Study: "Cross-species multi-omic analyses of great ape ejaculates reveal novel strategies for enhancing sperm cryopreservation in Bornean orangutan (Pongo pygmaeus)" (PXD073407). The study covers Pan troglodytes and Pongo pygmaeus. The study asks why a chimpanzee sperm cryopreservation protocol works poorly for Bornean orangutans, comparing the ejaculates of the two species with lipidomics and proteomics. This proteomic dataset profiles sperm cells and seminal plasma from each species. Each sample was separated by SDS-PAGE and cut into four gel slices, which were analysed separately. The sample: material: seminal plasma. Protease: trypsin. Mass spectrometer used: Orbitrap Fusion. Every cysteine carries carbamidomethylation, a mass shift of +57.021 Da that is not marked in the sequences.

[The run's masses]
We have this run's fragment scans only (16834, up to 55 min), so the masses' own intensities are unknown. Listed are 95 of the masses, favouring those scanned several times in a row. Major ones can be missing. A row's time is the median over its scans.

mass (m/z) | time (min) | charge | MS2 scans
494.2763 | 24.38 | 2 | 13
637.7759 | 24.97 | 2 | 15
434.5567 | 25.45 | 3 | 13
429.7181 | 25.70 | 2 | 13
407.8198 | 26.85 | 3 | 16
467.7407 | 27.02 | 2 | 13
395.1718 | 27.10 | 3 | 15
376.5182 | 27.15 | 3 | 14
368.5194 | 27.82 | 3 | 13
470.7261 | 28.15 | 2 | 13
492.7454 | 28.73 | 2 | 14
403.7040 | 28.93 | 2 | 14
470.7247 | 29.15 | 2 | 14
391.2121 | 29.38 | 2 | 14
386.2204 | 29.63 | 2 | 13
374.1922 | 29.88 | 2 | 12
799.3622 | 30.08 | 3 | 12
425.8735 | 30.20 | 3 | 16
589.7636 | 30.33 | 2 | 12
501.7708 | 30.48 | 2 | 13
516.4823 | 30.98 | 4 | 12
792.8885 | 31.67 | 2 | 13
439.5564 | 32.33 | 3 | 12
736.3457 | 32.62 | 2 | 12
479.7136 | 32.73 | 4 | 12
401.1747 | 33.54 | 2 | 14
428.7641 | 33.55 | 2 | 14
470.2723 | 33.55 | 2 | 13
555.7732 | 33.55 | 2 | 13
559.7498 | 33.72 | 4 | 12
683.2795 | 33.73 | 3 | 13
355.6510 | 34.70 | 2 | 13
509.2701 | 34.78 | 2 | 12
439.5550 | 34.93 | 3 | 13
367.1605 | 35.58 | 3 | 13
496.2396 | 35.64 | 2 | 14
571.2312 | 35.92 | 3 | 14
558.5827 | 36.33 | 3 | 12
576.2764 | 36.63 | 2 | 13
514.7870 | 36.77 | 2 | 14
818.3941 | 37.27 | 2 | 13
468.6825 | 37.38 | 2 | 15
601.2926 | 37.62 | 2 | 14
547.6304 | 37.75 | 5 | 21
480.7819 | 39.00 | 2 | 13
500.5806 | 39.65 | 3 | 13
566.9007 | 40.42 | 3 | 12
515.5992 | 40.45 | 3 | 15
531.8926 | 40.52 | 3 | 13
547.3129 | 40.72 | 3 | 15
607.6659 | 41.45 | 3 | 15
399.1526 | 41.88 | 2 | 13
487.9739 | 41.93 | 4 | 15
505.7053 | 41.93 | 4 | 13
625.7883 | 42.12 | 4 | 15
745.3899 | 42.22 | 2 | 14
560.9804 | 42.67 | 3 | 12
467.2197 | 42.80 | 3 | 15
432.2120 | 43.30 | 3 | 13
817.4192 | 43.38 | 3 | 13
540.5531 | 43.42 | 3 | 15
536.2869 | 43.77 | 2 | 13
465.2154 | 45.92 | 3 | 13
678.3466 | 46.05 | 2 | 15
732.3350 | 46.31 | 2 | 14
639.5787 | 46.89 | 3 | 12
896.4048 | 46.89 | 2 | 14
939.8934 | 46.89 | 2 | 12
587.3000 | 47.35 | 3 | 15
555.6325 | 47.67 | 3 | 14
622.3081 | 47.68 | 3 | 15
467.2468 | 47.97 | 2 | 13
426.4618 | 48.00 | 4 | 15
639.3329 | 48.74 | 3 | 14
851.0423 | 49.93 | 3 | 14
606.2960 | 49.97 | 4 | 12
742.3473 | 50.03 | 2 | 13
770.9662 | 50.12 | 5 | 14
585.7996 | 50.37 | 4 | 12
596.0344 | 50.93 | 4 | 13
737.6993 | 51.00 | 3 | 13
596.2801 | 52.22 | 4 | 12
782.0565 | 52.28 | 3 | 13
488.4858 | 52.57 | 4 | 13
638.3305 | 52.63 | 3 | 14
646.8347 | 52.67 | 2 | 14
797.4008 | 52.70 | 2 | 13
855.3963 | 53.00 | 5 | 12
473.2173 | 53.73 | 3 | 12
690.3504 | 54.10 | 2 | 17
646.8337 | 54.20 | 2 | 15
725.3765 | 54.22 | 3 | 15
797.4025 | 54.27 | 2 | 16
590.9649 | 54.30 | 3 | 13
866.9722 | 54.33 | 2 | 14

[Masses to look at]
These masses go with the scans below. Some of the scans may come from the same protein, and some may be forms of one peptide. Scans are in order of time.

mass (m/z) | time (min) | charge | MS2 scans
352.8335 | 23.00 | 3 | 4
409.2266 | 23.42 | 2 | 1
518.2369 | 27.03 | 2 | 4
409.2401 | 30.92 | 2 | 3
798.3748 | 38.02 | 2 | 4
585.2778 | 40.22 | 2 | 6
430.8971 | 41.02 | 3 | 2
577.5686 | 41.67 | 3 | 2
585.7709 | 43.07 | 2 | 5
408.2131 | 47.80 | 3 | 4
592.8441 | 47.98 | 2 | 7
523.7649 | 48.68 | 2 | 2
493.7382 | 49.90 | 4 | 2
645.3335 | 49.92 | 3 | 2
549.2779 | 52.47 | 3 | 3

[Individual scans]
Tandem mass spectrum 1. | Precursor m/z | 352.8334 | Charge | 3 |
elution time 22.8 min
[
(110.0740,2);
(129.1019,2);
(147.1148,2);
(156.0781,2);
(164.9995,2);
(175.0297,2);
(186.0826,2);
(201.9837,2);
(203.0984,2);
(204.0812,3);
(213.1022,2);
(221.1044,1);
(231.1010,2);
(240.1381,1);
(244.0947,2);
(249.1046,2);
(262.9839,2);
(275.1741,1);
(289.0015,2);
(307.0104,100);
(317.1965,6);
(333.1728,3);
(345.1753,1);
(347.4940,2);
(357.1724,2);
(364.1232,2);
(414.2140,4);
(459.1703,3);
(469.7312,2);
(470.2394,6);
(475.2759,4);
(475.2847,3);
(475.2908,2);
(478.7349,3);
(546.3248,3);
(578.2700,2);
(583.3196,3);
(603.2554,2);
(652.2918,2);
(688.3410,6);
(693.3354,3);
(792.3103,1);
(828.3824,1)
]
Top hit: TENELHGEK
Assignment confidence: 0.90
Other candidates: nothing close
Assignments:
ion	m/z
y1	147.1148
y3	333.1728
y4	470.2394
y5	583.3196
b2	231.1010
y1-H2O	129.1019
imm H	110.0740

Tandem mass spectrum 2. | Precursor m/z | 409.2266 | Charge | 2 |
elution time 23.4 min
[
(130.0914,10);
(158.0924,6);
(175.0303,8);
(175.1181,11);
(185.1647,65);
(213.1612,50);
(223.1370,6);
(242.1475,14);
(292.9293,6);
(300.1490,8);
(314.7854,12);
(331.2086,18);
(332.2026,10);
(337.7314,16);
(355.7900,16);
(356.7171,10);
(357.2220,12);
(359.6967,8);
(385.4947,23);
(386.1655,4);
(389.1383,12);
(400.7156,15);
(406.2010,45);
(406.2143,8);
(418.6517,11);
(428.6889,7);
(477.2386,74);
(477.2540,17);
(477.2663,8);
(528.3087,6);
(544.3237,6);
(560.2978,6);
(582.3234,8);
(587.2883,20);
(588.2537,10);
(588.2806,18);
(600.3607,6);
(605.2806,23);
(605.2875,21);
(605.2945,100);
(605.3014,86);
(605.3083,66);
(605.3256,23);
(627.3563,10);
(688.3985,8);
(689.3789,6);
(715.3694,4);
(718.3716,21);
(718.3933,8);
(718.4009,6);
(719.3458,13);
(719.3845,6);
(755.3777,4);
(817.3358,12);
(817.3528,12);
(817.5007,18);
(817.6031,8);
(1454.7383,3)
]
Top hit: VLQAGSSR
Assignment confidence: 0.99
Other candidates: nothing close
Assignments:
ion	m/z
y1	175.1181
y4	406.2010
y5	477.2386
y6	605.3014
y7	718.3933
y7++	359.6967
b2	213.1612
y1-NH3	158.0924
y6-H2O	587.2883
y6-NH3	588.2806
a2	185.1647
precursor-NH3++	400.7156

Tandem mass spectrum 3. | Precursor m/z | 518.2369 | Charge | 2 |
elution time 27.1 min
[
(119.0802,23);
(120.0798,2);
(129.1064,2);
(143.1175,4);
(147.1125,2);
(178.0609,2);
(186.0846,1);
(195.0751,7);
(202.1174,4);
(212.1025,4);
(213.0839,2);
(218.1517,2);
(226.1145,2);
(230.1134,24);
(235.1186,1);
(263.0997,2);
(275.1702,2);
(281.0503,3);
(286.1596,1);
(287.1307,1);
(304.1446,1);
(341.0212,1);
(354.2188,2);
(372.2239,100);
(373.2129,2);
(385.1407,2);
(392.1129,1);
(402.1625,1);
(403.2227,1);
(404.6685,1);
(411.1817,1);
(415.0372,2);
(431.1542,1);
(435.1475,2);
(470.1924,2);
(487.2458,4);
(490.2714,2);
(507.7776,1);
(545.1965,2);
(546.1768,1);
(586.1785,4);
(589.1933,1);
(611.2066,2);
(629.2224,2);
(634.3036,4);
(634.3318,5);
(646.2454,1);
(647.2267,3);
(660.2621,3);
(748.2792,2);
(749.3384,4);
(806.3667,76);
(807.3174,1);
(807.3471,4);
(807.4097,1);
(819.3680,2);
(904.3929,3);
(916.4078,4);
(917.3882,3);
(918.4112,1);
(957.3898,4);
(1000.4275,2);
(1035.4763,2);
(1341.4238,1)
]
Top hit: TQGDFDPGAK
Assignment confidence: 0.99
Other candidates: nothing close
Assignments:
ion	m/z
y1	147.1125
y2	218.1517
y3	275.1702
y4	372.2239
y5	487.2458
y7	749.3384
y8	806.3667
b2	230.1134
b3	287.1307
b4	402.1625
y9-H2O	916.4078
y9-NH3	917.3882
b2-H2O	212.1025
b2-NH3	213.0839
b4-NH3	385.1407
b6-H2O	646.2454
b6-NH3	647.2267
a2	202.1174
precursor	1035.4763
internal DF	263.0997
internal GDFD	435.1475
imm F	120.0798

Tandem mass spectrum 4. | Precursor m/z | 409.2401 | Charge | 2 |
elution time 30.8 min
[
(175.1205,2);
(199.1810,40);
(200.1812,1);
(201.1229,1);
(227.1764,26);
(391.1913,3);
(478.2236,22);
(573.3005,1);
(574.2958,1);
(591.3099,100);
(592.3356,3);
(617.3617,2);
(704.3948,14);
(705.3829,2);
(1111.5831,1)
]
Top hit: LLLSSER
Assignment confidence: 0.99
Other candidates: nothing close
Assignments:
ion	m/z
y1	175.1205
y3	391.1913
y4	478.2236
y5	591.3099
y6	704.3948
b2	227.1764
y5-H2O	573.3005
a2	199.1810
internal LS	201.1229

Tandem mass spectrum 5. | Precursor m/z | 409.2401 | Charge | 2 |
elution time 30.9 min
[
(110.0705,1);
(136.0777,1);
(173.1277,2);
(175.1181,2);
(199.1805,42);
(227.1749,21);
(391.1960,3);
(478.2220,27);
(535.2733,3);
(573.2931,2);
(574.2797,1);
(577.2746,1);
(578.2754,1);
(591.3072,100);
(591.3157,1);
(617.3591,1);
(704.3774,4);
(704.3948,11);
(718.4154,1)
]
The same precursor as scan 4 and at about the same time. Shared peaks include scan 4's b2, y1, y3, y4, y5 and y6.
Top hit: LLLSSER
Assignment confidence: 0.99
Other candidates: nothing close
Assignments:
ion	m/z
y1	175.1181
y3	391.1960
y4	478.2220
y5	591.3072
y6	704.3948
b2	227.1749
y5-H2O	573.2931
y5-NH3	574.2797
a2	199.1805

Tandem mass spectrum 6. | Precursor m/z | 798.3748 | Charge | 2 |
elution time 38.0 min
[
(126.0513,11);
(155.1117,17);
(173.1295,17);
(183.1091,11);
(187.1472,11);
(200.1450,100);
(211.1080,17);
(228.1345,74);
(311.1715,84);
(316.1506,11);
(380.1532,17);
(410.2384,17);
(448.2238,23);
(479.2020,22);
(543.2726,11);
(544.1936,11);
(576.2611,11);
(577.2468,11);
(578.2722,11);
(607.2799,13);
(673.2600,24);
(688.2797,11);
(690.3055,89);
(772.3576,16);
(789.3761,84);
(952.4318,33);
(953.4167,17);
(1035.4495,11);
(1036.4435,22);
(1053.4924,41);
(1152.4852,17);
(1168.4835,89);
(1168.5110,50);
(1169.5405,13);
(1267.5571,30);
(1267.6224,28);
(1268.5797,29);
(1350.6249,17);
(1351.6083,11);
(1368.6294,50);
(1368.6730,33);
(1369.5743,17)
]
Top hit: NLTVDTYVNENGEK
Assignment confidence: 0.99
Other candidates: nothing close
Assignments:
ion	m/z
y5	576.2611
y6	690.3055
y7	789.3761
y8	952.4318
y9	1053.4924
y10	1168.5110
y12	1368.6294
b2	228.1345
b5	543.2726
y3-NH3	316.1506
y7-NH3	772.3576
y9-NH3	1036.4435
y12-H2O	1350.6249
y12-NH3	1351.6083
b2-NH3	211.1080
b3-H2O	311.1715
b4-H2O	410.2384

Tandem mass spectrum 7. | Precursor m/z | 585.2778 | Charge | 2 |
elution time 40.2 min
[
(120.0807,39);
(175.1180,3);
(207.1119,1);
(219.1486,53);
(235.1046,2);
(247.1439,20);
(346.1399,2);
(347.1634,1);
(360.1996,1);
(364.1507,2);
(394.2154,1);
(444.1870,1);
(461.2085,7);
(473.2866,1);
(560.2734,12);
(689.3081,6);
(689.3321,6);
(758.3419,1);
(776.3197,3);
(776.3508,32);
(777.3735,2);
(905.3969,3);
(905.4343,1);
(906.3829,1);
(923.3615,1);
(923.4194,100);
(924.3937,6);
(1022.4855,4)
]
Top hit: FVFSEVNGDR
Assignment confidence: 0.99
Other candidates: nothing close
Assignments:
ion	m/z
y1	175.1180
y3	347.1634
y4	461.2085
y5	560.2734
y7	776.3508
y8	923.4194
y9	1022.4855
b2	247.1439
b3	394.2154
y4-NH3	444.1870
y7-H2O	758.3419
y8-H2O	905.3969
y8-NH3	906.3829
a2	219.1486
internal FS-CO	207.1119
internal FS	235.1046
internal FSE-H2O	346.1399
internal FSE	364.1507
imm F	120.0807

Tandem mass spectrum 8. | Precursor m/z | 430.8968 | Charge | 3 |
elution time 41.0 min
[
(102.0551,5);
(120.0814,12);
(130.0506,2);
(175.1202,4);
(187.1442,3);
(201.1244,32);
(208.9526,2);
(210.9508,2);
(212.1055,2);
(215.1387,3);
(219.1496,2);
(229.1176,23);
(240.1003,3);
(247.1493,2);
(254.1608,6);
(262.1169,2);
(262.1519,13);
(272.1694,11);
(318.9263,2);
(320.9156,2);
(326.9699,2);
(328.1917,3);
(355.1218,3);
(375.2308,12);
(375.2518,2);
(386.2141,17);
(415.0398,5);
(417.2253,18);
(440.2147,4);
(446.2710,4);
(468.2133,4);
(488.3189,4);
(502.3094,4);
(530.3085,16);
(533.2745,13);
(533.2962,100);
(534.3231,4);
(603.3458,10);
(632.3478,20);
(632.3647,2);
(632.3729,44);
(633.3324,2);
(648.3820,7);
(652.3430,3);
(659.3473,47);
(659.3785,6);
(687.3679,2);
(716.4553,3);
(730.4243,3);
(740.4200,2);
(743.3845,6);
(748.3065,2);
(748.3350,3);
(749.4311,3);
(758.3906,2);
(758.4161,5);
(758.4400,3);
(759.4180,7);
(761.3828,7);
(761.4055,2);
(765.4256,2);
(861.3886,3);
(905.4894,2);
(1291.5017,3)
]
Top hit: RPYLEVFNPR
Assignment confidence: 0.99
Other candidates: nothing close
Assignments:
ion	m/z
y1	175.1202
y2	272.1694
y3	386.2141
y4	533.2745
y5	632.3478
y6	761.3828
b2	254.1608
b3	417.2253
b4	530.3085
b5	659.3473
b6	758.4161
b7	905.4894
y6-H2O	743.3845
b6-H2O	740.4200
a4	502.3094
a6	730.4243
imm E	102.0551
imm F	120.0814

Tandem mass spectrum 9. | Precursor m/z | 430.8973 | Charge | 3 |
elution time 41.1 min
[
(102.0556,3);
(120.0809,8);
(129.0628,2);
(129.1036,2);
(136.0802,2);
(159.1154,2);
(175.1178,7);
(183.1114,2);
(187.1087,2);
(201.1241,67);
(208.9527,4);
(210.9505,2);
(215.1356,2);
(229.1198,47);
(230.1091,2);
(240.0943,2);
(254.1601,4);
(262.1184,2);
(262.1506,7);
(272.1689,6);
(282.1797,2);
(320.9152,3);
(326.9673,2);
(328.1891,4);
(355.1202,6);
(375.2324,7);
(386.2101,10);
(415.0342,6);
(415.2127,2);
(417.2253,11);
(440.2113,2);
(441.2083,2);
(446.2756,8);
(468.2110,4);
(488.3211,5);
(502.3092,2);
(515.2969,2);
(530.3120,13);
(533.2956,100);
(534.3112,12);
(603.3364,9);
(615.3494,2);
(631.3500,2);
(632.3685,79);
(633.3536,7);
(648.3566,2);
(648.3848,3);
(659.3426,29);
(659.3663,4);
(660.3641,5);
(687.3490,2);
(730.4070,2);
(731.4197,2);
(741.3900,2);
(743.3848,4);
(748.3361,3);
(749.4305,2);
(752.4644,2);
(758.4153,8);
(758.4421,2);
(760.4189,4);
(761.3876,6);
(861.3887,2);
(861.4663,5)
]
The same precursor as scan 8 and at about the same time. The peaks in common include that scan's b3, b4, b5, b6, y1, y2, y3 and y6.
Top hit: RPYLEVFNPR
Assignment confidence: 0.99
Other candidates: nothing close
Assignments:
ion	m/z
y1	175.1178
y2	272.1689
y3	386.2101
y6	761.3876
b2	254.1601
b3	417.2253
b4	530.3120
b5	659.3426
b6	758.4153
y6-H2O	743.3848
b6-NH3	741.3900
a4	502.3092
a5	631.3500
imm E	102.0556
imm F	120.0809

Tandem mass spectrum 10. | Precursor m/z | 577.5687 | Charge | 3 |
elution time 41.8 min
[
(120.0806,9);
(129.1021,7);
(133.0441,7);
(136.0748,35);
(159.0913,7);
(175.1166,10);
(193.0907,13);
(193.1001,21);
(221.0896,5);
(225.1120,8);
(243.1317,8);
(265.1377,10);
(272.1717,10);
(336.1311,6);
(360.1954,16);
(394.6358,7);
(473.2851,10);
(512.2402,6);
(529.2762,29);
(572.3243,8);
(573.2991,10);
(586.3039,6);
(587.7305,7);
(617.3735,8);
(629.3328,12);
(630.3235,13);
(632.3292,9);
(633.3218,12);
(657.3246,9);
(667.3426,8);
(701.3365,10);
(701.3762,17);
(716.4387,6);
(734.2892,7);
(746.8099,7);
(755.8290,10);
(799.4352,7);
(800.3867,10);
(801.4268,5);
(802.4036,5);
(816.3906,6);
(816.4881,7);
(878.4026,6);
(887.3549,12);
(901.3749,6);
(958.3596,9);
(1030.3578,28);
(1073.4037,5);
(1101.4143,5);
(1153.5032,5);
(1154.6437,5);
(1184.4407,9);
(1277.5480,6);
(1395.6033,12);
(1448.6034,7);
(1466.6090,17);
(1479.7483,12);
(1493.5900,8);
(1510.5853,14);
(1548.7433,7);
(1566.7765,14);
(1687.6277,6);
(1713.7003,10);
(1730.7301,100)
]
Top hit: GYDGWQAVDATPQER + a calcium ion in place of two protons (+37.947 Da) (site open)
Assignment confidence: 0.40
Other candidates: nothing close
Assignments:
ion	m/z
y1	175.1166
y4	529.2762
y4++	265.1377
y5	630.3235
y12	1395.6033
y13++	755.8290
b2	221.0896
b9	1030.3578
b10	1101.4143
y4-NH3	512.2402
y13-NH3	1493.5900
y13-H2O++	746.8099
b11-H2O	1184.4407
a2	193.1001
a10	1073.4037
imm Y	136.0748
imm W	159.0913

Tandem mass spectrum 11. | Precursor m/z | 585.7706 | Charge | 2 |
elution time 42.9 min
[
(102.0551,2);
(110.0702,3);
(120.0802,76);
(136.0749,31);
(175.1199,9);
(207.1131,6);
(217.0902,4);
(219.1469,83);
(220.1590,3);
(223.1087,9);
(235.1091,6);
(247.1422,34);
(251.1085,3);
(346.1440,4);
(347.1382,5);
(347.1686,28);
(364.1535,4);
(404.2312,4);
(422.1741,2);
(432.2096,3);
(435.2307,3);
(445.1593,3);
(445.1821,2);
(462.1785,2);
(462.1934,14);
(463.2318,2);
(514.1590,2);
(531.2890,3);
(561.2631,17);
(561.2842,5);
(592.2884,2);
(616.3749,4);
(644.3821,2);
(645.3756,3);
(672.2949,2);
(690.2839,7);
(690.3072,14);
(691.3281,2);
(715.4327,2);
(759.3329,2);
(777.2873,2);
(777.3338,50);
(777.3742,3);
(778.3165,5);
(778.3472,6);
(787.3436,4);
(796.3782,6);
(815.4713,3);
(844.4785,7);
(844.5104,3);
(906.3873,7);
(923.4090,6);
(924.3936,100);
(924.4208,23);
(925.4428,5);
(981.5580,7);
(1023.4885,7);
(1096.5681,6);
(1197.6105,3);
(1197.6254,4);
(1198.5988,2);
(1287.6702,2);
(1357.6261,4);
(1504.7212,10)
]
Relative to scan 7, the neutral mass is about 0.99 Da heavier. Recurring here: scan 7's b2, y1 and y3. Shifted by that mass: scan 7's y4 to 462.1934, y5 to 561.2631, y7 to 777.3338, y8 to 924.3936, y9 to 1023.4885.
Top hit: FVFSEVN[+0.9840]GDR
Assignment confidence: 0.99
Other candidates: nothing close
Assignments:
ion	m/z
y1	175.1199
y3	347.1686
y4	462.1934
y5	561.2631
y6	690.3072
y7	777.3338
y8	924.3936
y9	1023.4885
b2	247.1422
y4-NH3	445.1593
y6-H2O	672.2949
y7-H2O	759.3329
y8-H2O	906.3873
b4-H2O	463.2318
b5-H2O	592.2884
a2	219.1469
internal FS-CO	207.1131
internal FS	235.1091
internal FSE	364.1535
imm E	102.0551
imm F	120.0802

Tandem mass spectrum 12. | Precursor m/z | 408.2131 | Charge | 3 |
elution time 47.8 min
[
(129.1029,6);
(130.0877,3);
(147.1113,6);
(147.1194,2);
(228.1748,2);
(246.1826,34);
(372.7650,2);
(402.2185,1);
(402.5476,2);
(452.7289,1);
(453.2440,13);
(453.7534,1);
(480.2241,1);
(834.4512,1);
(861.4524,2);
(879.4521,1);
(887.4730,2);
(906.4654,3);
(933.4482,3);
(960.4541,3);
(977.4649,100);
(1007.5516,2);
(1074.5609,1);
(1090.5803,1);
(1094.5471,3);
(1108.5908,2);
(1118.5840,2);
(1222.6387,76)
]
Top hit: not identified

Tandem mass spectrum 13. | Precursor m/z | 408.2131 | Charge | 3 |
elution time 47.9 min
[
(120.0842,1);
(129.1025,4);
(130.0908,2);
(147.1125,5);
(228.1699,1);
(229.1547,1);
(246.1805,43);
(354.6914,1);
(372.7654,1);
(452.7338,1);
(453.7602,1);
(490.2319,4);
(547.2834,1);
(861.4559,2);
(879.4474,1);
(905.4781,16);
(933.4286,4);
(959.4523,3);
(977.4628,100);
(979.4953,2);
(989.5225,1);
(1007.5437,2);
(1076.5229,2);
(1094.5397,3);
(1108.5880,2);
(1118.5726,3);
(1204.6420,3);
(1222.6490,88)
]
Top hit: unknown

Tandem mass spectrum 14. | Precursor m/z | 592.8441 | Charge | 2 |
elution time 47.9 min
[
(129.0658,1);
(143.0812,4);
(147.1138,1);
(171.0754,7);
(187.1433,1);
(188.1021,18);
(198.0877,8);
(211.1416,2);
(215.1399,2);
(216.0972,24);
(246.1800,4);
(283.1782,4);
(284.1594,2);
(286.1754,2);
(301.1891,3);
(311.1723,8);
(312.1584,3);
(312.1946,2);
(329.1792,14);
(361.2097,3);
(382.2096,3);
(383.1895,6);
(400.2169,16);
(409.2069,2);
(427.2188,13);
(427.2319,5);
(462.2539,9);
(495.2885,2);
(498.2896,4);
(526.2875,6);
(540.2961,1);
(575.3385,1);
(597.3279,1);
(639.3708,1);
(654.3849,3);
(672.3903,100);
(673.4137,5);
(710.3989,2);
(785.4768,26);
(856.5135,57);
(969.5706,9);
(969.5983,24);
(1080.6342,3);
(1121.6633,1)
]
Top hit: NTLAIPLTDVK
Assignment confidence: 0.99
Other candidates: nothing close
Assignments:
ion	m/z
y1	147.1138
y2	246.1800
y3	361.2097
y4	462.2539
y5	575.3385
y6	672.3903
y7	785.4768
y8	856.5135
y9	969.5983
b2	216.0972
b3	329.1792
b4	400.2169
y6-H2O	654.3849
b2-H2O	198.0877
b3-H2O	311.1723
b3-NH3	312.1584
b4-H2O	382.2096
b4-NH3	383.1895
b5-H2O	495.2885
a2	188.1021
a3	301.1891
internal TL-CO	187.1433
internal IP	211.1416
internal TL	215.1399
internal TLA	286.1754
internal PLTD	427.2188
internal PLTDV	526.2875

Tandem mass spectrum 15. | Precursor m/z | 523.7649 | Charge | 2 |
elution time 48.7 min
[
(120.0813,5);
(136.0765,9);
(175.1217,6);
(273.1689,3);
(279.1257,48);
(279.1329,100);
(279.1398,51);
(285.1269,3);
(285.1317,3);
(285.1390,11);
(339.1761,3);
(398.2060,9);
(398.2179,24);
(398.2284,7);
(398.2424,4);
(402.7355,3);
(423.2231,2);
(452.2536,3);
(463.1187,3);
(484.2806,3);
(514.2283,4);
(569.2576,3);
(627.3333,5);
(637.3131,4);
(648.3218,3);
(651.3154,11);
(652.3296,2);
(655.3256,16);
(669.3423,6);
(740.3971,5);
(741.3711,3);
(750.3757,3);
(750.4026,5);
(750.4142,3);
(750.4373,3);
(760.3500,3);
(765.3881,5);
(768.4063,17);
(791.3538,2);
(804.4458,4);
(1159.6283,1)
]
Top hit: FHIPSSVPY
Assignment confidence: 0.95
Other candidates: nothing close
Assignments:
ion	m/z
y2	279.1329
b2	285.1317
b3	398.2179
b6	669.3423
b7	768.4063
b6-H2O	651.3154
b7-H2O	750.4026
imm F	120.0813
imm Y	136.0765

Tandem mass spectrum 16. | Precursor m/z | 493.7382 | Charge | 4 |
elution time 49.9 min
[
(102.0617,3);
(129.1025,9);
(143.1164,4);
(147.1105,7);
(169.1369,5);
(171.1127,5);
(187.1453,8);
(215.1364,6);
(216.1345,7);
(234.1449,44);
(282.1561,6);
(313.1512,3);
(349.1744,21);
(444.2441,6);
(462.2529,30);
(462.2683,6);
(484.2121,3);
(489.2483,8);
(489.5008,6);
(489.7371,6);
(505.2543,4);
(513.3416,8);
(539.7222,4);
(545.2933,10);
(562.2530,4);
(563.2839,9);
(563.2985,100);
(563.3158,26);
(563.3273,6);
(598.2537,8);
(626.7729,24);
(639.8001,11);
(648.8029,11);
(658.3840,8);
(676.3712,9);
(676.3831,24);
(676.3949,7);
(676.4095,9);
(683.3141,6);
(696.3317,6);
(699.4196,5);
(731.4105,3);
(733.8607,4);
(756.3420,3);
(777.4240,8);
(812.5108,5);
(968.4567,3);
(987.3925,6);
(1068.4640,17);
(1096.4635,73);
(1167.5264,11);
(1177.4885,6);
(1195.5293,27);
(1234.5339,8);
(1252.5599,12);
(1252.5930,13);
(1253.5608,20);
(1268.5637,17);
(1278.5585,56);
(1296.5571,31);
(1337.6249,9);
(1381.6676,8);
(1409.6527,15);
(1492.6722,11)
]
Top hit: TSQIQGQVSEVTLTLDSK with a calcium ion in place of two protons (+37.947 Da) (unlocalised)
Assignment confidence: 0.40
Other candidates: nothing close
Assignments:
ion	m/z
y1	147.1105
y2	234.1449
y3	349.1744
y4	462.2529
y5	563.2985
y5++	282.1561
y6	676.3831
y7	777.4240
b10	1096.4635
b11	1195.5293
b12	1296.5571
b13	1409.6527
y1-H2O	129.1025
y2-H2O	216.1345
y4-H2O	444.2441
y5-H2O	545.2933
y6-H2O	658.3840
b11-H2O	1177.4885
b12-H2O	1278.5585
b14-H2O	1492.6722
a10	1068.4640
a11	1167.5264
precursor-H2O++++	489.2483
internal TL	215.1364
precursor-H2O++++ 13C	489.5008

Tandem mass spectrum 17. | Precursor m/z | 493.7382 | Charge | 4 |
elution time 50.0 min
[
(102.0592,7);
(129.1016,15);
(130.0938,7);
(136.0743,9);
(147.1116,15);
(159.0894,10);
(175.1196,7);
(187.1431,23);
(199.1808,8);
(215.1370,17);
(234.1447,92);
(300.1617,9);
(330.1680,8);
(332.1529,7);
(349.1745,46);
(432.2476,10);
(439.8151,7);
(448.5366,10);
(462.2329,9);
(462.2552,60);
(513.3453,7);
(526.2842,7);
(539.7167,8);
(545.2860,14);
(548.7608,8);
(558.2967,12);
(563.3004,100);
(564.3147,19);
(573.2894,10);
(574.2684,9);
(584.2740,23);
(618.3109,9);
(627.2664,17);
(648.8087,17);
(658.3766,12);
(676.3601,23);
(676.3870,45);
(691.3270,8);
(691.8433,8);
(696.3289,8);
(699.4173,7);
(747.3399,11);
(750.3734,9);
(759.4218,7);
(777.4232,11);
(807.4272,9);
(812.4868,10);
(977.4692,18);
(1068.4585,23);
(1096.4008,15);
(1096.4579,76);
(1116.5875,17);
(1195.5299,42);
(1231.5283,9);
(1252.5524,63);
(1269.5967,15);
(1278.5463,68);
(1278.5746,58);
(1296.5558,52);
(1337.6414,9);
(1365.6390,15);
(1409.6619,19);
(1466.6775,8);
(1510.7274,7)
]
Top hit: TSQIQGQVSEVTLTLDSK with a calcium ion in place of two protons (+37.947 Da); the site is not settled
Assignment confidence: 0.90
Other candidates: nothing close
Assignments:
ion	m/z
y1	147.1116
y2	234.1447
y3	349.1745
y4	462.2552
y5	563.3004
y6	676.3870
y7	777.4232
b5	558.2967
b10	1096.4579
b11	1195.5299
b12	1296.5558
b13	1409.6619
b14	1510.7274
y1-H2O	129.1016
y5-H2O	545.2860
y6-H2O	658.3766
y7-H2O	759.4218
b12-H2O	1278.5746
a10	1068.4585
internal TL-CO	187.1431
internal TL	215.1370
internal TLD	330.1680

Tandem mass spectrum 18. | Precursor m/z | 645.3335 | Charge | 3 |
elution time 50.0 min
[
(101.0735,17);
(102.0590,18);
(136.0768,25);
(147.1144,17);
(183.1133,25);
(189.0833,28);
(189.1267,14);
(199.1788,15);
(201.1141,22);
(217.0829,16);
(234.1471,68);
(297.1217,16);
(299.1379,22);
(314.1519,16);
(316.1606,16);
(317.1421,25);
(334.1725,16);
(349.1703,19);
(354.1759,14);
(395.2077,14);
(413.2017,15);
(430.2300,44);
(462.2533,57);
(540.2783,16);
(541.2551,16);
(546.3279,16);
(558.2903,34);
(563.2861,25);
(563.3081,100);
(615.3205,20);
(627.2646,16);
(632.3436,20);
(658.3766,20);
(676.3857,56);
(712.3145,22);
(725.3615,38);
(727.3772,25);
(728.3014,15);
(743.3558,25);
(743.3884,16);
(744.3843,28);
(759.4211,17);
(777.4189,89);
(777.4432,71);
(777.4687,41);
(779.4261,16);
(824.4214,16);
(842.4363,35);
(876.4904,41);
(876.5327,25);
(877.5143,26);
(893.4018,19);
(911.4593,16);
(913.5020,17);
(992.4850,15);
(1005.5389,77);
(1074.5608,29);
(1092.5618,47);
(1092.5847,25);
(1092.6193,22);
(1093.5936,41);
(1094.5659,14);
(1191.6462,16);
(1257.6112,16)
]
Relative to scan 17, this peptide measures about 37.95 Da lighter. Shared peaks include that scan's b5, y1, y2, y3, y4, y5 and y6.
Top hit: TSQIQGQVSEVTLTLDSK
Assignment confidence: 0.99
Other candidates: nothing close
Assignments:
ion	m/z
y1	147.1144
y2	234.1471
y3	349.1703
y4	462.2533
y5	563.3081
y6	676.3857
y7	777.4432
y8	876.4904
y9	1005.5389
y10	1092.5847
y11	1191.6462
b2	189.0833
b3	317.1421
b4	430.2300
b5	558.2903
b6	615.3205
b7	743.3558
b8	842.4363
y6-H2O	658.3766
y7-H2O	759.4211
y10-H2O	1074.5608
y14-NH3++	744.3843
b3-H2O	299.1379
b4-NH3	413.2017
b5-H2O	540.2783
b5-NH3	541.2551
b7-H2O	725.3615
b8-H2O	824.4214
b9-H2O	911.4593
internal SE	217.0829

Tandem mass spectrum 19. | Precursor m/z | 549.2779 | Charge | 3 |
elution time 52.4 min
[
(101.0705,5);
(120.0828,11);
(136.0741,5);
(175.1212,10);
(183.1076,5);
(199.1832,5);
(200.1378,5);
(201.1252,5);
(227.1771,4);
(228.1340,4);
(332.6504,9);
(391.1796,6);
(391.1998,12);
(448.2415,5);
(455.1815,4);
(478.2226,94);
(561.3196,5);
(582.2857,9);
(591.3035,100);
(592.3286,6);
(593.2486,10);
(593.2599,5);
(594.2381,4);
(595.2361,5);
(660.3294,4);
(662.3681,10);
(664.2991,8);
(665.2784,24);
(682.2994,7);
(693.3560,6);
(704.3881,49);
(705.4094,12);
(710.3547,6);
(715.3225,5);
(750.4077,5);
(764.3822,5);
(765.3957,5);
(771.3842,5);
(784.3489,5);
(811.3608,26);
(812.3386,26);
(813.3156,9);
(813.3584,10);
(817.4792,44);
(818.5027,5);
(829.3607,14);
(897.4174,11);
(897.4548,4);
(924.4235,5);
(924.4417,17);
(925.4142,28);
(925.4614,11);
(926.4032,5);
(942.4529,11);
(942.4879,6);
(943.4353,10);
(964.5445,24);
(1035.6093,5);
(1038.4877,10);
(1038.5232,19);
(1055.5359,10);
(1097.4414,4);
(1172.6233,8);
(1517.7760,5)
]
Relative to scan 4, the neutral mass is about 828.35 Da heavier. Shared peaks include scan 4's y1, y3, y4, y5 and y6. Moved by the same mass: scan 4's b2 to 1055.5359 (b9 here).
Top hit: QVMDHAFLLLSSER
Assignment confidence: 0.99
Other candidates: nothing close
Assignments:
ion	m/z
y1	175.1212
y3	391.1998
y4	478.2226
y5	591.3035
y6	704.3881
y7	817.4792
y8	964.5445
y10	1172.6233
y13	1517.7760
b2	228.1340
b6	682.2994
b7	829.3607
b8	942.4529
b9	1055.5359
b5-H2O	593.2486
b5-NH3	594.2381
b6-H2O	664.2991
b6-NH3	665.2784
b6-H2O++	332.6504
b7-H2O	811.3608
b7-NH3	812.3386
b8-H2O	924.4417
b8-NH3	925.4142
b9-NH3	1038.5232
a1	101.0705
a2	200.1378
internal LS	201.1252
internal LL	227.1771
imm F	120.0828

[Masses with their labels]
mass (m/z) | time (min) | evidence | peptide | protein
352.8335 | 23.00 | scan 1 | TENELHGEK | ACE
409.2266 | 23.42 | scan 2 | VLQAGSSR | ACE
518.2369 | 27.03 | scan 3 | TQGDFDPGAK | ACE
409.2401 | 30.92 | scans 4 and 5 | LLLSSER | TGM4
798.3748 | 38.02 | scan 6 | NLTVDTYVNENGEK | TGM4
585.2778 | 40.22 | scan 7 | FVFSEVNGDR | TGM4
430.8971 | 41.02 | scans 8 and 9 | RPYLEVFNPR | Ceruloplasmin (H2QNJ9)
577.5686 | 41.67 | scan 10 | GYDGWQAVDATPQER and a calcium ion in place of two protons (+37.947 Da), position not fixed by the fragments (only a guess) | TGM4, if the peptide is right
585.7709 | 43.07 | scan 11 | FVFSEVN[+0.9840]GDR | TGM4
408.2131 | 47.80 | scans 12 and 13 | no label | -
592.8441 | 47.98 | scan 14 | NTLAIPLTDVK | TGM4
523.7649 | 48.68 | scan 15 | FHIPSSVPY | ACE
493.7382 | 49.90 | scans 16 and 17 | TSQIQGQVSEVTLTLDSK with a calcium ion in place of two protons (+37.947 Da); the site is not settled | TGM4
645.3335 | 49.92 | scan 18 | TSQIQGQVSEVTLTLDSK | TGM4
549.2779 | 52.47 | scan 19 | QVMDHAFLLLSSER | TGM4

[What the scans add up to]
- Scans 1, 2, 3 and 15: 4 peptides of Angiotensin-converting enzyme (ACE, Q9GLN7). These scans cover residues 570-577, 1105-1123 and 1208-1216 of its 1304 residues.
- Scans 4, 5, 6, 7, 11, 14, 17, 18 and 19: 6 peptides of Protein-glutamine gamma-glutamyltransferase 4 (TGM4, Q3I1X6). These scans cover residues 301-314, 384-393, 449-462, 529-546 and 611-621 of its 684 residues. Scans 10 and 16 may belong here too.